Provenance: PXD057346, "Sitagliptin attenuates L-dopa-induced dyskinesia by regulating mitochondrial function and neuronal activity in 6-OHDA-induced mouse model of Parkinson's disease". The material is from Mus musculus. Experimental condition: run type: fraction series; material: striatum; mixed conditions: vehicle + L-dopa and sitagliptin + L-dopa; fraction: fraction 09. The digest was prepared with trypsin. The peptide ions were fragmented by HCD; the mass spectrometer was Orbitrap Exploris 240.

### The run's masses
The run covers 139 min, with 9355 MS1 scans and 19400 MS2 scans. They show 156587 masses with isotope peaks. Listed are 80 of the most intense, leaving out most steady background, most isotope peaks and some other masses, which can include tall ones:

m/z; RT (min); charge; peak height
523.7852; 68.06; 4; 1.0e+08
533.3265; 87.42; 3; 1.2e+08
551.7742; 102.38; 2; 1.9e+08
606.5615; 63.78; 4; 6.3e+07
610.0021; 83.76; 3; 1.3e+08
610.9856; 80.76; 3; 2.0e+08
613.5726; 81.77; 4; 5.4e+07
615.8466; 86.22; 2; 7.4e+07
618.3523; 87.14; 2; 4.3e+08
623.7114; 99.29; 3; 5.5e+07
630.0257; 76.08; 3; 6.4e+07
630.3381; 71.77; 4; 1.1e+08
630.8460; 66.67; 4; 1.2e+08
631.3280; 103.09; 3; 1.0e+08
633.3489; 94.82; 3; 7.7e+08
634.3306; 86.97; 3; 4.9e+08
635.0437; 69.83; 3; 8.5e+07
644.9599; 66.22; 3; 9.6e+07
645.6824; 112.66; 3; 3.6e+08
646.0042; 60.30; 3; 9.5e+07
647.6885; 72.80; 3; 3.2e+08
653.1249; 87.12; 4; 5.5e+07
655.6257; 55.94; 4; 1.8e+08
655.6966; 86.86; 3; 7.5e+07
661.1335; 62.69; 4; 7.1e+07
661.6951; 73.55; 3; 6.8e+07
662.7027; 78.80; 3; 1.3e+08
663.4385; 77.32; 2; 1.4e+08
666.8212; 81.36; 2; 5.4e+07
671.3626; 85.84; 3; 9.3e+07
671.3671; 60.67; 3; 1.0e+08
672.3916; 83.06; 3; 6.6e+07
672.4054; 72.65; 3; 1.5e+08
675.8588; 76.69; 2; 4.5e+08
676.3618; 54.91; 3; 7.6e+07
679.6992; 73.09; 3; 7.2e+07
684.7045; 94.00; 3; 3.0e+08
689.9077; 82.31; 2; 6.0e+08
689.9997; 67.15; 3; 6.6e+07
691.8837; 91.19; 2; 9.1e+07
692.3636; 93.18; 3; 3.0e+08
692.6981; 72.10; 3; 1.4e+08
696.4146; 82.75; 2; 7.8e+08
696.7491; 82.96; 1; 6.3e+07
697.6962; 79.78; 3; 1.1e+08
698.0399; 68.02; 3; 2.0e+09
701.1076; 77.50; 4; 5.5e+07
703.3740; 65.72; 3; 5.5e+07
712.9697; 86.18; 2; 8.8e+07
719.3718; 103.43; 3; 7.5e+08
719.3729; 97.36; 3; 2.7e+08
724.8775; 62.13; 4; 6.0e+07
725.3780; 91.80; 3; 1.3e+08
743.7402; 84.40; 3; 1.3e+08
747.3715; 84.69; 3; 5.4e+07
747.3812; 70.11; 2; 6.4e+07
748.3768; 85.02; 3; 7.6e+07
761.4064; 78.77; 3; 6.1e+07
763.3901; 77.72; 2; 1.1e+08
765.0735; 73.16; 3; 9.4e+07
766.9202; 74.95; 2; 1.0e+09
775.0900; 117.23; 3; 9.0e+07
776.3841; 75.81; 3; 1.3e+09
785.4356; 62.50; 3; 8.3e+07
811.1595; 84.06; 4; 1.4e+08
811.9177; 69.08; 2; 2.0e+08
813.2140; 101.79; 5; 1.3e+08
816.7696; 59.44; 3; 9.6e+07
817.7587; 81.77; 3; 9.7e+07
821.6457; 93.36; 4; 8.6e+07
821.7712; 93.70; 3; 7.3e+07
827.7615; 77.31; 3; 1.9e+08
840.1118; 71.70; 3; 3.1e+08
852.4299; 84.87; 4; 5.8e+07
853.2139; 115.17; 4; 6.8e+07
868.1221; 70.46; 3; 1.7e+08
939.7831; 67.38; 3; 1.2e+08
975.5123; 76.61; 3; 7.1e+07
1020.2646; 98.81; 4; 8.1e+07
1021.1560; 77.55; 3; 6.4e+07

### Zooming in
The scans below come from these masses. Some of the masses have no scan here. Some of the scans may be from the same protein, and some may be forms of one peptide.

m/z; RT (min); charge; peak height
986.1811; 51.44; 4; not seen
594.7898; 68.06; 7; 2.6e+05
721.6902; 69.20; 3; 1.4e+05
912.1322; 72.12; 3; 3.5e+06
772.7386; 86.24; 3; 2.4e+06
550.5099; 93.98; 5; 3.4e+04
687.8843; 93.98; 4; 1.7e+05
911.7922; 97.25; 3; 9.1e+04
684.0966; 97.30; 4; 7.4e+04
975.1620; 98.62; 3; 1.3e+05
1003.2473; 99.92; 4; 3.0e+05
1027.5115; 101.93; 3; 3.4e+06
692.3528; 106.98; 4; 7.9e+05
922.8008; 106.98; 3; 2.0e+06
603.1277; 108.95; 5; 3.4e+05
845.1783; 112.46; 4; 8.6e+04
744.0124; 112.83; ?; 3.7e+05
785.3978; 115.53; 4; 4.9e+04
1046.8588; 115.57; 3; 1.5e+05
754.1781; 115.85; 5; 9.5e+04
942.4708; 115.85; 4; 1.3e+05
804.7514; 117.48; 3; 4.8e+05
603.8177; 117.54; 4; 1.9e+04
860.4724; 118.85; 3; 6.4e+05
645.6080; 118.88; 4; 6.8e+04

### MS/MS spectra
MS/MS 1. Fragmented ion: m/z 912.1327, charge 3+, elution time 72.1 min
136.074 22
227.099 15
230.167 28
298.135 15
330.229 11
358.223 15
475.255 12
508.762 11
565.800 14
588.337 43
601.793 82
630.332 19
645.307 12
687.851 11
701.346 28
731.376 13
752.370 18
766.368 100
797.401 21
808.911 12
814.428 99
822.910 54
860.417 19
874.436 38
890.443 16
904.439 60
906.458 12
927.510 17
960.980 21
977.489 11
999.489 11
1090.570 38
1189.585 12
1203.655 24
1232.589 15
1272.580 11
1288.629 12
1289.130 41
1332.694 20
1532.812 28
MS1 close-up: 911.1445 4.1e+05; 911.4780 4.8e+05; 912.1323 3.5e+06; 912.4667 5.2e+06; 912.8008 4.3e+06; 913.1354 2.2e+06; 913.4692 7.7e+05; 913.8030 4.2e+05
Peak assignments: Imm-Y 136.074, int(PE) 227.099, cleaved tag 230.167, int(PEA) 298.135, a1 330.229, b1 358.223, b7 2+ 508.762, y5 588.337, b9 2+ 601.793, b4 630.332, b10 2+ 645.307, b5 731.376, b12 2+ 766.368, y7-NH3 797.401, y7 814.428, b13 2+ 822.910, b6 860.417, b14 2+ 904.439, precursor-NH3 3+ 906.458, y8 927.510, b15 2+ 960.980, b7-NH3 999.489, y9 1090.570, y10 1203.655, b10-NH3 1272.580, y11 1332.694, y13 1532.812
Interpretation: [+229.1629]-QNSATERADSIEIYIPEAQTRL
Conf.: almost certain, 99%
Other contenders: n/a
Source protein: Disks large-associated protein 2 (Dlgap2, Q8BJ42)

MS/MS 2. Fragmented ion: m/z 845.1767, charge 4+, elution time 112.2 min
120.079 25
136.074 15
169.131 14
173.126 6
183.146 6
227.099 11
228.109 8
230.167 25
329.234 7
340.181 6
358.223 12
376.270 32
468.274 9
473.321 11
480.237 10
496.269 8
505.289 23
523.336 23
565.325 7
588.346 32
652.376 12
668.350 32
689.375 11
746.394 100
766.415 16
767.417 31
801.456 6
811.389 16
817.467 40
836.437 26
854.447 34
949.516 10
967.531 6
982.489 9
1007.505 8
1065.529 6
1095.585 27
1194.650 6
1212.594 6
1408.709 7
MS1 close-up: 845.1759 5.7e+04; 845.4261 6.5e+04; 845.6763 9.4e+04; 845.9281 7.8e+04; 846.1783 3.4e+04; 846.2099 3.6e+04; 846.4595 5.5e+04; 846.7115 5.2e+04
Peak assignments: Imm-F 120.079, Imm-Y 136.074, cleaved tag 230.167, b1 358.223, y1 376.270, int(PPVGE) 480.237, int(PVGEL) 496.269, b2 505.289, y2 523.336, y3 652.376, b3 668.350, y4 766.415, b4 767.417, b5-H2O 836.437, b5 854.447, b6-H2O 949.516, b6 967.531, y6 982.489, y7-CH4SO 1065.529, b7 1095.585, y8-CH4SO 1212.594, y10-CH4SO 1408.709
Interpretation: [+229.1629]-QFYVSIQPPVGELM[+15.9949]APVFM[+15.9949]SENEFK[+229.1629]
Conf.: almost certain, 99%
Other contenders: n/a
Source protein: AP-3 complex subunit beta-2 (Ap3b2, Q9JME5)

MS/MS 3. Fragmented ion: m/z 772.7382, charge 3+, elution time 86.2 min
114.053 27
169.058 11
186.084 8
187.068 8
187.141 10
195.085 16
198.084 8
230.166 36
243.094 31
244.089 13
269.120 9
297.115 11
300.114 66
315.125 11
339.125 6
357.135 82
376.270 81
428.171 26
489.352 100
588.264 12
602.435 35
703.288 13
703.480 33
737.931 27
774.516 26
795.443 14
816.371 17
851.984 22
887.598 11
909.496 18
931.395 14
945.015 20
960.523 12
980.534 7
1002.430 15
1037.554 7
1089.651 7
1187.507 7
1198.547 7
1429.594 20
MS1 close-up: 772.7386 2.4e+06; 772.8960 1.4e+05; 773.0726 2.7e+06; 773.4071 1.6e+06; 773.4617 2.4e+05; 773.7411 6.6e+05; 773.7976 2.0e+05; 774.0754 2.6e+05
Peak assignments: b1 114.053, int(EG-H2O) 169.058, int(GGA) 186.084, int(EG) 187.068, cleaved tag 230.166, b2 243.094, int(EGG) 244.089, b3 300.114, int(EGGA) 315.125, b4-H2O 339.125, b4 357.135, y1 376.270, b5 428.171, y2 489.352, y3 602.435, y4 703.480, y11 2+ 737.931, y5 774.516, y12 2+ 795.443, y13 2+ 851.984, y6 887.598, y14 2+ 909.496, y15 2+ 945.015, y16 2+ 980.534, y18 2+ 1037.554, y8 1089.651, b14 1429.594
Interpretation: [+42.0106]-AEGGAADLDTQRSDIATLLK[+229.1629]
Conf.: almost certain, 99%
Other contenders: n/a
Source protein: Ubiquitin carboxyl-terminal hydrolase 15 (Usp15, Q8R5H1)

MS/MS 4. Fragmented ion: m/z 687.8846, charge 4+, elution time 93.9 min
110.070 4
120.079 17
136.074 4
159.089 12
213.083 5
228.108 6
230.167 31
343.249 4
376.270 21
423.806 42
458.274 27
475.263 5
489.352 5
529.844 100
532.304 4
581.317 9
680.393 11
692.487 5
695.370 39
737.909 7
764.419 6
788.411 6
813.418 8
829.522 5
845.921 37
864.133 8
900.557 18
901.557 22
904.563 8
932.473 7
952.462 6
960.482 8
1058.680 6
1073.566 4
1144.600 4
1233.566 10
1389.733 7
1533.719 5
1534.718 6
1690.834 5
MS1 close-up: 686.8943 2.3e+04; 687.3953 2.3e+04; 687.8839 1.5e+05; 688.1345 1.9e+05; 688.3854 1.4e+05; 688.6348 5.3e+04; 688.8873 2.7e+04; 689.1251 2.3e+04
Peak assignments: Imm-F 120.079, Imm-W 159.089, int(DP) 213.083, cleaved tag 230.167, b1 343.249, y1 376.270, y3 2+ 423.806, b2 458.274, y5 2+ 529.844, b8 2+ 581.317, y7 2+ 680.393, b10 2+ 695.370, y8 2+ 737.909, y15 3+ 764.419, b11 2+ 788.411, b5-NH3 813.418, b12 2+ 845.921, b6-NH3 960.482, y5 1058.680, b7-NH3 1073.566, b8-NH3 1144.600, b10 1389.733, b12 1690.834
Interpretation: [+229.1629]-LDERSFLALDWDPDLK[+229.1629]K[+229.1629]
Conf.: almost certain, 99%
Other contenders: n/a
Source protein: Ubiquitin carboxyl-terminal hydrolase 15 (Usp15, Q8R5H1)

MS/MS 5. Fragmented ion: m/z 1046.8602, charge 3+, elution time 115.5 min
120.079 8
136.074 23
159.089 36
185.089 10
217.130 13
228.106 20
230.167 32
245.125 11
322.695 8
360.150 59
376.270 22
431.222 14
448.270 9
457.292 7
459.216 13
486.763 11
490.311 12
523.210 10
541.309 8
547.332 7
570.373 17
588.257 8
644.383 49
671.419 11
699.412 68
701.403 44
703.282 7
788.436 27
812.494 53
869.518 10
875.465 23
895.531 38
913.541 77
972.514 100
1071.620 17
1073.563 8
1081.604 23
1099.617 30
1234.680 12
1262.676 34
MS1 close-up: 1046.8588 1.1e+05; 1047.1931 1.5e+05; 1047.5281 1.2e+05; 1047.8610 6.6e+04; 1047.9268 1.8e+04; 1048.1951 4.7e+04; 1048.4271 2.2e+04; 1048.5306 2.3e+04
Peak assignments: Imm-F 120.079, Imm-Y 136.074, Imm-W 159.089, int(PS) 185.089, int(PF-CO) 217.130, cleaved tag 230.167, int(PF) 245.125, y4 2+ 322.695, int(PFD) 360.150, y1 376.270, b2 457.292, int(PFDV) 459.216, y8 2+ 486.763, y2 490.311, int(YPFD) 523.210, y3 547.332, b3 570.373, int(PFDVE) 588.257, y4 644.383, a4 671.419, b4 699.412, y5 701.403, int(PFDVED) 703.282, y6 788.436, b5 812.494, y7 875.465, b6-H2O 895.531, b6 913.541, y8 972.514, a7 1071.620, y9 1073.563, b7-H2O 1081.604, b7 1099.617, a8 1234.680, b8 1262.676
Interpretation: [+229.1629]-LNLEITWYPFDVEDTTPSSGPGNK[+229.1629]
Conf.: almost certain, 99%
Other contenders: n/a
Source protein: Rho family-interacting cell polarization regulator 2 (Ripor2, Q80U16)

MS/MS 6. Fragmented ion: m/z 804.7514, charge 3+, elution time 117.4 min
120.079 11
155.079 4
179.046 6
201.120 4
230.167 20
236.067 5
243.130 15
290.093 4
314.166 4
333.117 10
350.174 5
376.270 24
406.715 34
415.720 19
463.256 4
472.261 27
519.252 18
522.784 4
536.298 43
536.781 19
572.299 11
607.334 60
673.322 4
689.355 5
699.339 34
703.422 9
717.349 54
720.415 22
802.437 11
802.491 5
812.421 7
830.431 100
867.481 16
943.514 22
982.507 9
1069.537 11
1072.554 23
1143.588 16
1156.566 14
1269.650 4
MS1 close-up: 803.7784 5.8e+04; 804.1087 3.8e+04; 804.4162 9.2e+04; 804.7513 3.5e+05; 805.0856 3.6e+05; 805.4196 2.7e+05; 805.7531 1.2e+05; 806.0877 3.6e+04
Peak assignments: Imm-F 120.079, int(LS) 201.120, cleaved tag 230.167, int(LE) 243.130, int(SSD) 290.093, int(LEA) 314.166, y1 376.270, b3 519.252, y2 536.298, y3 607.334, a5 689.355, b5-H2O 699.339, b5 717.349, y4 720.415, a6 802.437, b6-H2O 812.421, b6 830.431, y5 867.481, b7 943.514, y6 982.507, y7 1069.537, b8 1072.554, b9 1143.588, y8 1156.566, y9 1269.650
Interpretation: [+229.1629]-DSSPTLLEALSSDFLAC[+57.0215]K[+229.1629]
Conf.: almost certain, 99%
Other contenders: n/a
Source protein: E3 ubiquitin-protein ligase TRIM56 (Trim56, A0A0R4J0Q6)

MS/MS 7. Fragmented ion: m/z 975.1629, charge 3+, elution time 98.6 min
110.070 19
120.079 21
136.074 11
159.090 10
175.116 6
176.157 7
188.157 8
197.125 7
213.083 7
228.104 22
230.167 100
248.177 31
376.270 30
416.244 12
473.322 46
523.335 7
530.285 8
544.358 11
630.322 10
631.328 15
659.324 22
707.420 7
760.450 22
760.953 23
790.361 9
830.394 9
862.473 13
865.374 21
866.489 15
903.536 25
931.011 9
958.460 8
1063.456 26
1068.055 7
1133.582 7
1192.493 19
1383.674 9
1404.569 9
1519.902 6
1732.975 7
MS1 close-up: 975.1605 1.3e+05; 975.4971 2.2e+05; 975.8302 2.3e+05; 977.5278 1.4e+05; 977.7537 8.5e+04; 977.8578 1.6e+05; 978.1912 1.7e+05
Peak assignments: Imm-F 120.079, Imm-Y 136.074, Imm-W 159.090, int(PV) 197.125, int(PD) 213.083, cleaved tag 230.167, y1 376.270, b1 416.244, y2 473.322, b2 530.285, y3 544.358, a3 631.328, b3 659.324, y4 707.420, y11 2+ 760.450, y11 2+ M+1 760.953, b4 790.361, y13 2+ 866.489, y6 903.536, y14 2+ 931.011, b7 1063.456, b8 1192.493, b10 1404.569, y11 1519.902
Interpretation: [+229.1629]-WNEMGTDEPDLSLFRPVYAPK[+229.1629]
Conf.: almost certain, 99%
Other contenders: n/a
Source protein: TBC1 domain family, member 19 (Tbc1d19, Q8VDV7)

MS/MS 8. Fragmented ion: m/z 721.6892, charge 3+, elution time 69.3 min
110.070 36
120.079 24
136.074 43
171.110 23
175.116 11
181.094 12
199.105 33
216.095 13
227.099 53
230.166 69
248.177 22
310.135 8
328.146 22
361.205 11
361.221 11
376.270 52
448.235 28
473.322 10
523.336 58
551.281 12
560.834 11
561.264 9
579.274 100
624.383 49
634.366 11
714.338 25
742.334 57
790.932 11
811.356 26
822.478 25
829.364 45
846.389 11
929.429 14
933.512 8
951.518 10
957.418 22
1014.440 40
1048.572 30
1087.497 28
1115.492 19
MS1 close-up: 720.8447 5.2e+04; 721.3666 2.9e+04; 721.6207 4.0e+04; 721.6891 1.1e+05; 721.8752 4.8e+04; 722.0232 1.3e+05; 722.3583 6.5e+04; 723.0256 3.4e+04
Peak assignments: Imm-F 120.079, Imm-Y 136.074, int(TP-CO) 171.110, int(TP-H2O) 181.094, int(TP) 199.105, int(SQ) 216.095, int(PE) 227.099, cleaved tag 230.166, int(TPE-H2O) 310.135, int(TPE) 328.146, b1 361.205, y4 2+ 361.221, y1 376.270, b2 448.235, y2 523.336, a3 551.281, b3-H2O 561.264, b3 579.274, y3 624.383, a4 714.338, b4 742.334, b5-H2O 811.356, y5 822.478, b5 829.364, a6 929.429, y6-H2O 933.512, y6 951.518, b6 957.418, b7 1014.440, y7 1048.572, a8 1087.497, b8 1115.492
Interpretation: [+229.1629]-MSMYSQGTPETPTFK[+229.1629]
Conf.: almost certain, 99%
Other contenders: n/a
Source protein: Rho family-interacting cell polarization regulator 2 (Ripor2, Q80U16)

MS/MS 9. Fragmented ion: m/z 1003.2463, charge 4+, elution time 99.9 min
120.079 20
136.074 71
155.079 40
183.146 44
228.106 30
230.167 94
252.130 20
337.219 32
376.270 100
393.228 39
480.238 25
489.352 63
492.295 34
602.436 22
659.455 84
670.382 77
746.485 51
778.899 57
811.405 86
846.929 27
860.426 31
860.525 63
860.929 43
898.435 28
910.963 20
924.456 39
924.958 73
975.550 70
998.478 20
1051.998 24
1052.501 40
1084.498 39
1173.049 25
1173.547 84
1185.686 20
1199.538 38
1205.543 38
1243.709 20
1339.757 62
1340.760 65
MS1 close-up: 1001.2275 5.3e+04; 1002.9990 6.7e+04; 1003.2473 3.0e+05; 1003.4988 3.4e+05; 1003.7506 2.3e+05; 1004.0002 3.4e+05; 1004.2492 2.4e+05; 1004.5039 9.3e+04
Peak assignments: Imm-F 120.079, Imm-Y 136.074, int(PG) 155.079, cleaved tag 230.167, int(PGP) 252.130, y1 376.270, b1 393.228, int(PGPID) 480.238, y2 489.352, b2 492.295, y3 602.436, y4 659.455, y11 2+ 670.382, y5 746.485, b9 2+ 778.899, b5 811.405, b10 2+ 860.426, y6 860.525, b10 2+ M+1 860.929, b6 898.435, b11 2+ 924.456, b11 2+ M+1 924.958, y7 975.550, y9 1185.686, b8 1199.538, y11 1339.757, y11 M+1 1340.760
Interpretation: [+229.1629]-YVGFDSWDK[+229.1629]YQM[+15.9949]GDQNVYPGPIDNSGLLK[+229.1629]
Conf.: almost certain, 99%
Other contenders: n/a
Source protein: Ubiquitin carboxyl-terminal hydrolase 15 (Usp15, Q8R5H1)

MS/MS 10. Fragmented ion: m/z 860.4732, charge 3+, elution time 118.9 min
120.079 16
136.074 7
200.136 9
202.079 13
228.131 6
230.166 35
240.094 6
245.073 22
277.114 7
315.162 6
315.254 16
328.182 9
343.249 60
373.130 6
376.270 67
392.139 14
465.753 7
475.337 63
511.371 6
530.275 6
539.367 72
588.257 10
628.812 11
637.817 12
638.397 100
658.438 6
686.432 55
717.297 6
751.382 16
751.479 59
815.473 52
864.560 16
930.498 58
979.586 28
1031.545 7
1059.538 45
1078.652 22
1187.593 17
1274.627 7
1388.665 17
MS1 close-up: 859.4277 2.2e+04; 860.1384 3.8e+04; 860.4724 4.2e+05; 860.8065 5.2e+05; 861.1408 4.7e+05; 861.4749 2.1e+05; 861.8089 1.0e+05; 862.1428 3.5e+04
Peak assignments: Imm-F 120.079, Imm-Y 136.074, int(NI-CO) 200.136, int(SN) 202.079, int(NI) 228.131, cleaved tag 230.166, int(ED) 245.073, int(FE) 277.114, int(SNI) 315.162, a1 315.254, int(IVD) 328.182, b1 343.249, int(DEQ) 373.130, y1 376.270, int(FED) 392.139, y2 475.337, a3 511.371, b3 539.367, int(PVFED) 588.257, y3 638.397, a4 658.438, b4 686.432, int(PVFEDE) 717.297, y4 751.479, b5 815.473, y5 864.560, b6 930.498, y6 979.586, a7 1031.545, b7 1059.538, y7 1078.652, b8 1187.593, b9 1274.627, b10 1388.665
Interpretation: [+229.1629]-IPVFEDEQSNIVDILYVK[+229.1629]
Conf.: almost certain, 99%
Other contenders: n/a
Source protein: Metal transporter CNNM4 (Cnnm4, Q69ZF7)

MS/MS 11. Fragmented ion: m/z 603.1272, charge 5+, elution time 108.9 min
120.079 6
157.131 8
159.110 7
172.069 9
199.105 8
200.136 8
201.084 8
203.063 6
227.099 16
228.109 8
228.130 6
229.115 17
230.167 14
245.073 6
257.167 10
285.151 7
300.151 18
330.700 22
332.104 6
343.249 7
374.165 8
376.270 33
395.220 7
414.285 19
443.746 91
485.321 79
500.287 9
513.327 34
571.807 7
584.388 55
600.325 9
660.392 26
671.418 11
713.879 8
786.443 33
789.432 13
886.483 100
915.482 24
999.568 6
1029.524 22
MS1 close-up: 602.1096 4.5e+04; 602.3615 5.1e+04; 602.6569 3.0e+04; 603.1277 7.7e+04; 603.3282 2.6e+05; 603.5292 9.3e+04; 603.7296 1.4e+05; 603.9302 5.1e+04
Peak assignments: Imm-F 120.079, int(GN) 172.069, int(PE-CO) 199.105, int(NL-CO) 200.136, int(EA) 201.084, int(SD) 203.063, int(PE) 227.099, int(NL) 228.130, int(VE) 229.115, cleaved tag 230.167, int(DE) 245.073, y2 2+ 257.167, int(NLG) 285.151, int(VEA) 300.151, y3 2+ 330.700, int(SDE) 332.104, b1 343.249, int(PEF) 374.165, y1 376.270, y4 2+ 395.220, b2 414.285, y5 2+ 443.746, b3 485.321, y6 2+ 500.287, y2 513.327, b4 584.388, y8 2+ 600.325, y3 660.392, b5 671.418, b6 786.443, y4 789.432, y5 886.483, b7 915.482, y6 999.568, b8 1029.524
Interpretation: [+229.1629]-LAAVSDENLGNITSVVEAIPEFHK[+229.1629]
Conf.: almost certain, 99%
Other contenders: n/a
Source protein: Rho family-interacting cell polarization regulator 2 (Ripor2, Q80U16)

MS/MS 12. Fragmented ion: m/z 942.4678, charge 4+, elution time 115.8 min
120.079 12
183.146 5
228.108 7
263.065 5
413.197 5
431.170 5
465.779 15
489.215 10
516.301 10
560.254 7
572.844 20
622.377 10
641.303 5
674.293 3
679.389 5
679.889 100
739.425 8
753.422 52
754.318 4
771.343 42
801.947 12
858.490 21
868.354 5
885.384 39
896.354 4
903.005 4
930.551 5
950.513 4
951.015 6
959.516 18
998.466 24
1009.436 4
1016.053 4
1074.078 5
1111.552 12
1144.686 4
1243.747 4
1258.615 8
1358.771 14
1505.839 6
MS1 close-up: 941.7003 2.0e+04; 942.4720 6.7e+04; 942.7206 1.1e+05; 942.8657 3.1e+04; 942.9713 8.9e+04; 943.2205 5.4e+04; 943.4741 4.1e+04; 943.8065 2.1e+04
Peak assignments: Imm-F 120.079, int(DM[+15.9949]) 263.065, int(PISD) 413.197, int(SDLD) 431.170, b4 2+ 465.779, y4 489.215, b5 2+ 516.301, y5 560.254, b6 2+ 572.844, b7 2+ 622.377, int(PISDLD) 641.303, y6 674.293, b8 2+ 679.889, b9 2+ 753.422, y7-NH3 754.318, y7 771.343, b10 2+ 801.947, b11 2+ 858.490, y8-NH3 868.354, y8 885.384, b4 930.551, b13-H2O 2+ 950.513, b13-H2O 2+ M+1 951.015, b13 2+ 959.516, y9 998.466, b14 2+ 1016.053, y10 1111.552, b6 1144.686, b7 1243.747, y11 1258.615, b8 1358.771, b9 1505.839
Interpretation: [+229.1629]-DK[+229.1629]LDTLVDFPISDLDM[+15.9949]SEFLINPNAGPC[+57.0215]R
Conf.: almost certain, 99%
Other contenders: n/a
Source protein: Ubiquitin carboxyl-terminal hydrolase 15 (Usp15, Q8R5H1)

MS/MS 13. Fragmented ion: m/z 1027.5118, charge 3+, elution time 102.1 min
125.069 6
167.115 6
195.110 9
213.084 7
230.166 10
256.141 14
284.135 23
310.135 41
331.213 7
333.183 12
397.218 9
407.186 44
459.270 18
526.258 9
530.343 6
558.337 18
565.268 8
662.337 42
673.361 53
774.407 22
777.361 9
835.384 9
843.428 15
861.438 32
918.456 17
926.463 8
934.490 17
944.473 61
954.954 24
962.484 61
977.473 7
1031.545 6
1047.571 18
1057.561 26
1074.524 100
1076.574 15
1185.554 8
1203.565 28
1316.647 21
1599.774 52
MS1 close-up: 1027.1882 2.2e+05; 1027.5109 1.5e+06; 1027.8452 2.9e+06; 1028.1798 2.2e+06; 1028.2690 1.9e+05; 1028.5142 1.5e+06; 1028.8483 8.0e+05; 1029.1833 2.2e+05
Peak assignments: int(PP-CO) 167.115, int(PP) 195.110, int(PD) 213.084, cleaved tag 230.166, int(PW-CO) 256.141, int(PW) 284.135, int(PPD) 310.135, b1 331.213, y3 333.183, int(PWL) 397.218, int(PPPD) 407.186, b2 459.270, int(PWLE) 526.258, a3 530.343, b3 558.337, y6 662.337, b4 673.361, b5 774.407, y7 777.361, b6-H2O 843.428, b6 861.438, a7 934.490, b7-H2O 944.473, y17 2+ 954.954, b7 962.484, y9 977.473, b8-H2O 1057.561, y10 1074.524, y11-H2O 1185.554, y11 1203.565, y12 1316.647, y14 1599.774
Interpretation: [+229.1629]-TQVDTSTLPPPDPWLEPSLDTVETGR
Conf.: almost certain, 99%
Other contenders: n/a
Source protein: Disks large-associated protein 2 (Dlgap2, Q8BJ42)

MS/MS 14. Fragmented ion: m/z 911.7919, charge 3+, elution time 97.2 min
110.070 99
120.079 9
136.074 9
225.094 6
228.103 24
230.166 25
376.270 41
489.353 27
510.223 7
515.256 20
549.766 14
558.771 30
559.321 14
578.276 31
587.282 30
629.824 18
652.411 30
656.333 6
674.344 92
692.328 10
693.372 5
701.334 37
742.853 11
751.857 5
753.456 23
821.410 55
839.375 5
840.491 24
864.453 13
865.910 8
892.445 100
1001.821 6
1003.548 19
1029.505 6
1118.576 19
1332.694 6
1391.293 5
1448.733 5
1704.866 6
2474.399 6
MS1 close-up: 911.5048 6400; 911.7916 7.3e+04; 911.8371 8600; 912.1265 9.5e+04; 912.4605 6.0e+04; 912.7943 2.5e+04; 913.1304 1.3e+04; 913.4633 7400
Peak assignments: Imm-H 110.070, Imm-F 120.079, Imm-Y 136.074, int(HS) 225.094, cleaved tag 230.166, y1 376.270, y2 489.353, b7 2+ 515.256, b8-H2O 2+ 549.766, b8 2+ 558.771, b3 559.321, b9-H2O 2+ 578.276, b9 2+ 587.282, y3 652.411, b4-H2O 656.333, b4 674.344, b11-H2O 2+ 692.328, b11 2+ 701.334, b12-H2O 2+ 742.853, b12 2+ 751.857, y4 753.456, b5 821.410, y5 840.491, a6 864.453, b14 2+ 865.910, b6 892.445, y6 1003.548, b7 1029.505, y7 1118.576, y9 1332.694, y13 1704.866
Interpretation: [+229.1629]-SLEDFAHSGIDTIDYSTYLK[+229.1629]
Conf.: almost certain, 99%
Other contenders: n/a
Source protein: Prominin-1 (Prom1, O54990)

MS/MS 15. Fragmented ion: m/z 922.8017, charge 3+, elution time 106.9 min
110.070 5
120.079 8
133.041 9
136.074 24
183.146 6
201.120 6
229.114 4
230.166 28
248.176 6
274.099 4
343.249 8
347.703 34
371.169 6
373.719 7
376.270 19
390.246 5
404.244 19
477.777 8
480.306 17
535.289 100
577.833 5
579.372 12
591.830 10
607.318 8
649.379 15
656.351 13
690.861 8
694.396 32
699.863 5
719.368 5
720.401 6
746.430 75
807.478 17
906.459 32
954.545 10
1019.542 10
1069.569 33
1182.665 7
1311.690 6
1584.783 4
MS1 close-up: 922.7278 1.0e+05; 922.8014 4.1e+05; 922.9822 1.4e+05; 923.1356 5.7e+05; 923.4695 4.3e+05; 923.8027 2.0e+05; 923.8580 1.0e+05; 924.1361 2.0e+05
Peak assignments: Imm-H 110.070, Imm-F 120.079, Imm-C(cam) 133.041, Imm-Y 136.074, int(DL-CO) 201.120, int(DL) 229.114, cleaved tag 230.166, int(ESG) 274.099, b1 343.249, b4 2+ 347.703, int(LC[+57.0215]P) 371.169, y4 2+ 373.719, y1 376.270, b5 2+ 404.244, b6 2+ 477.777, b2 480.306, b7 2+ 535.289, b3 579.372, b8 2+ 591.830, y3 649.379, b9 2+ 656.351, b10-H2O 2+ 690.861, b4 694.396, b10 2+ 699.863, b11-H2O 2+ 719.368, y4 746.430, b5 807.478, y5 906.459, b6 954.545, y6 1019.542, b7 1069.569, b9 1311.690, b12 1584.783
Interpretation: [+229.1629]-IHVDLFDLESGEYLC[+57.0215]PLC[+57.0215]K[+229.1629]
Conf.: almost certain, 99%
Other contenders: n/a
Source protein: E3 ubiquitin-protein ligase UBR1 (Ubr1, O70481)

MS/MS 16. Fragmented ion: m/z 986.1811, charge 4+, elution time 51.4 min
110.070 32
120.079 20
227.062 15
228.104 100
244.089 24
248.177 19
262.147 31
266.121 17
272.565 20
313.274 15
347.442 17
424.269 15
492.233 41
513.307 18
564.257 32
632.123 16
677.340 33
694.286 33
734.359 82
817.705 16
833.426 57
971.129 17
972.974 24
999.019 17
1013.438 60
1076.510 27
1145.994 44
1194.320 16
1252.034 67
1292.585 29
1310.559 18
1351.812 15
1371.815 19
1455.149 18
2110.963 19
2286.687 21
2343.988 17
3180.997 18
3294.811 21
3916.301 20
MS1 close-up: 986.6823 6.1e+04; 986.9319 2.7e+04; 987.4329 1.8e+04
Peak assignments: Imm-H 110.070, Imm-F 120.079, int(QD) 244.089, y2 262.147, int(HQ) 266.121, y4 492.233, b3 564.257, b4 677.340, y6 694.286, b5 734.359, b6 833.426, y18 2+ 1013.438, b8 1076.510, y20 2+ 1145.994, y22 2+ 1252.034, b10 1292.585, y12 1310.559
Interpretation: [+229.1629]-C[+57.0215]SSIGVQDSEFPDHQPYPRSDVETATDSDTESR
Conf.: highly likely, 90%
Other contenders: n/a
Source protein: Disks large-associated protein 2 (Dlgap2, Q8BJ42)

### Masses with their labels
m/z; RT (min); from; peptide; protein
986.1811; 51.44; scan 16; [+229.1629]-C[+57.0215]SSIGVQDSEFPDHQPYPRSDVETATDSDTESR; Dlgap2
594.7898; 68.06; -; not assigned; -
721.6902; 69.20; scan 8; [+229.1629]-MSMYSQGTPETPTFK[+229.1629]; Ripor2
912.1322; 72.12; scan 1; [+229.1629]-QNSATERADSIEIYIPEAQTRL; Dlgap2
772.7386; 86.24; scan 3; [+42.0106]-AEGGAADLDTQRSDIATLLK[+229.1629]; Usp15
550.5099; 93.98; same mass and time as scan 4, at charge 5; [+229.1629]-LDERSFLALDWDPDLK[+229.1629]K[+229.1629]; Usp15
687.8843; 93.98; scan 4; [+229.1629]-LDERSFLALDWDPDLK[+229.1629]K[+229.1629]; Usp15
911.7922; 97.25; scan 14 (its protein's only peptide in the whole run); [+229.1629]-SLEDFAHSGIDTIDYSTYLK[+229.1629]; Prom1 (rests on one peptide)
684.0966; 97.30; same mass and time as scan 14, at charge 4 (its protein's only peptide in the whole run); [+229.1629]-SLEDFAHSGIDTIDYSTYLK[+229.1629]; Prom1 (rests on one peptide)
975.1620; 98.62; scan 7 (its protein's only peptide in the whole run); [+229.1629]-WNEMGTDEPDLSLFRPVYAPK[+229.1629]; Tbc1d19 (rests on one peptide)
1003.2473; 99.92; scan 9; [+229.1629]-YVGFDSWDK[+229.1629]YQM[+15.9949]GDQNVYPGPIDNSGLLK[+229.1629]; Usp15
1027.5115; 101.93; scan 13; [+229.1629]-TQVDTSTLPPPDPWLEPSLDTVETGR; Dlgap2
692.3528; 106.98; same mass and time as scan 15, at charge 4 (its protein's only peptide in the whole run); [+229.1629]-IHVDLFDLESGEYLC[+57.0215]PLC[+57.0215]K[+229.1629]; Ubr1 (rests on one peptide)
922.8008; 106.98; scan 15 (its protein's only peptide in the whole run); [+229.1629]-IHVDLFDLESGEYLC[+57.0215]PLC[+57.0215]K[+229.1629]; Ubr1 (rests on one peptide)
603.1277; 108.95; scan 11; [+229.1629]-LAAVSDENLGNITSVVEAIPEFHK[+229.1629]; Ripor2
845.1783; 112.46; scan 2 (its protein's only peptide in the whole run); [+229.1629]-QFYVSIQPPVGELM[+15.9949]APVFM[+15.9949]SENEFK[+229.1629]; Ap3b2 (rests on one peptide)
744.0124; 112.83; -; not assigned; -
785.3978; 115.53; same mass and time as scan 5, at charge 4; [+229.1629]-LNLEITWYPFDVEDTTPSSGPGNK[+229.1629]; Ripor2
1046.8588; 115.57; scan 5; [+229.1629]-LNLEITWYPFDVEDTTPSSGPGNK[+229.1629]; Ripor2
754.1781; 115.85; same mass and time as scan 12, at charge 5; [+229.1629]-DK[+229.1629]LDTLVDFPISDLDM[+15.9949]SEFLINPNAGPC[+57.0215]R; Usp15
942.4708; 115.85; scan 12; [+229.1629]-DK[+229.1629]LDTLVDFPISDLDM[+15.9949]SEFLINPNAGPC[+57.0215]R; Usp15
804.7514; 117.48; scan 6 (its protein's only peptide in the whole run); [+229.1629]-DSSPTLLEALSSDFLAC[+57.0215]K[+229.1629]; Trim56 (rests on one peptide)
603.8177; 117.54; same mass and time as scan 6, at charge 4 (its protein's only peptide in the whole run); [+229.1629]-DSSPTLLEALSSDFLAC[+57.0215]K[+229.1629]; Trim56 (rests on one peptide)
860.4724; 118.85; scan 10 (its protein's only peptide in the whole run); [+229.1629]-IPVFEDEQSNIVDILYVK[+229.1629]; Cnnm4 (rests on one peptide)
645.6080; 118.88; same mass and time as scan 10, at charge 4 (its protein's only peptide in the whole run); [+229.1629]-IPVFEDEQSNIVDILYVK[+229.1629]; Cnnm4 (rests on one peptide)

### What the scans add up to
- Scans 1, 13 and 16: 3 peptides of Disks large-associated protein 2 (Dlgap2, Q8BJ42). These scans cover residues 718-750, 839-864 and 1038-1059 of its 1059 residues.
- Scans 3, 4, 9 and 12: 4 peptides of Ubiquitin carboxyl-terminal hydrolase 15 (Usp15, Q8R5H1). These scans cover residues 2-21, 44-72, 743-759 and 846-874 of its 981 residues.
- Scans 5, 8 and 11: 3 peptides of Rho family-interacting cell polarization regulator 2 (Ripor2, Q80U16). These scans cover residues 334-357, 365-379 and 796-819 of its 1078 residues.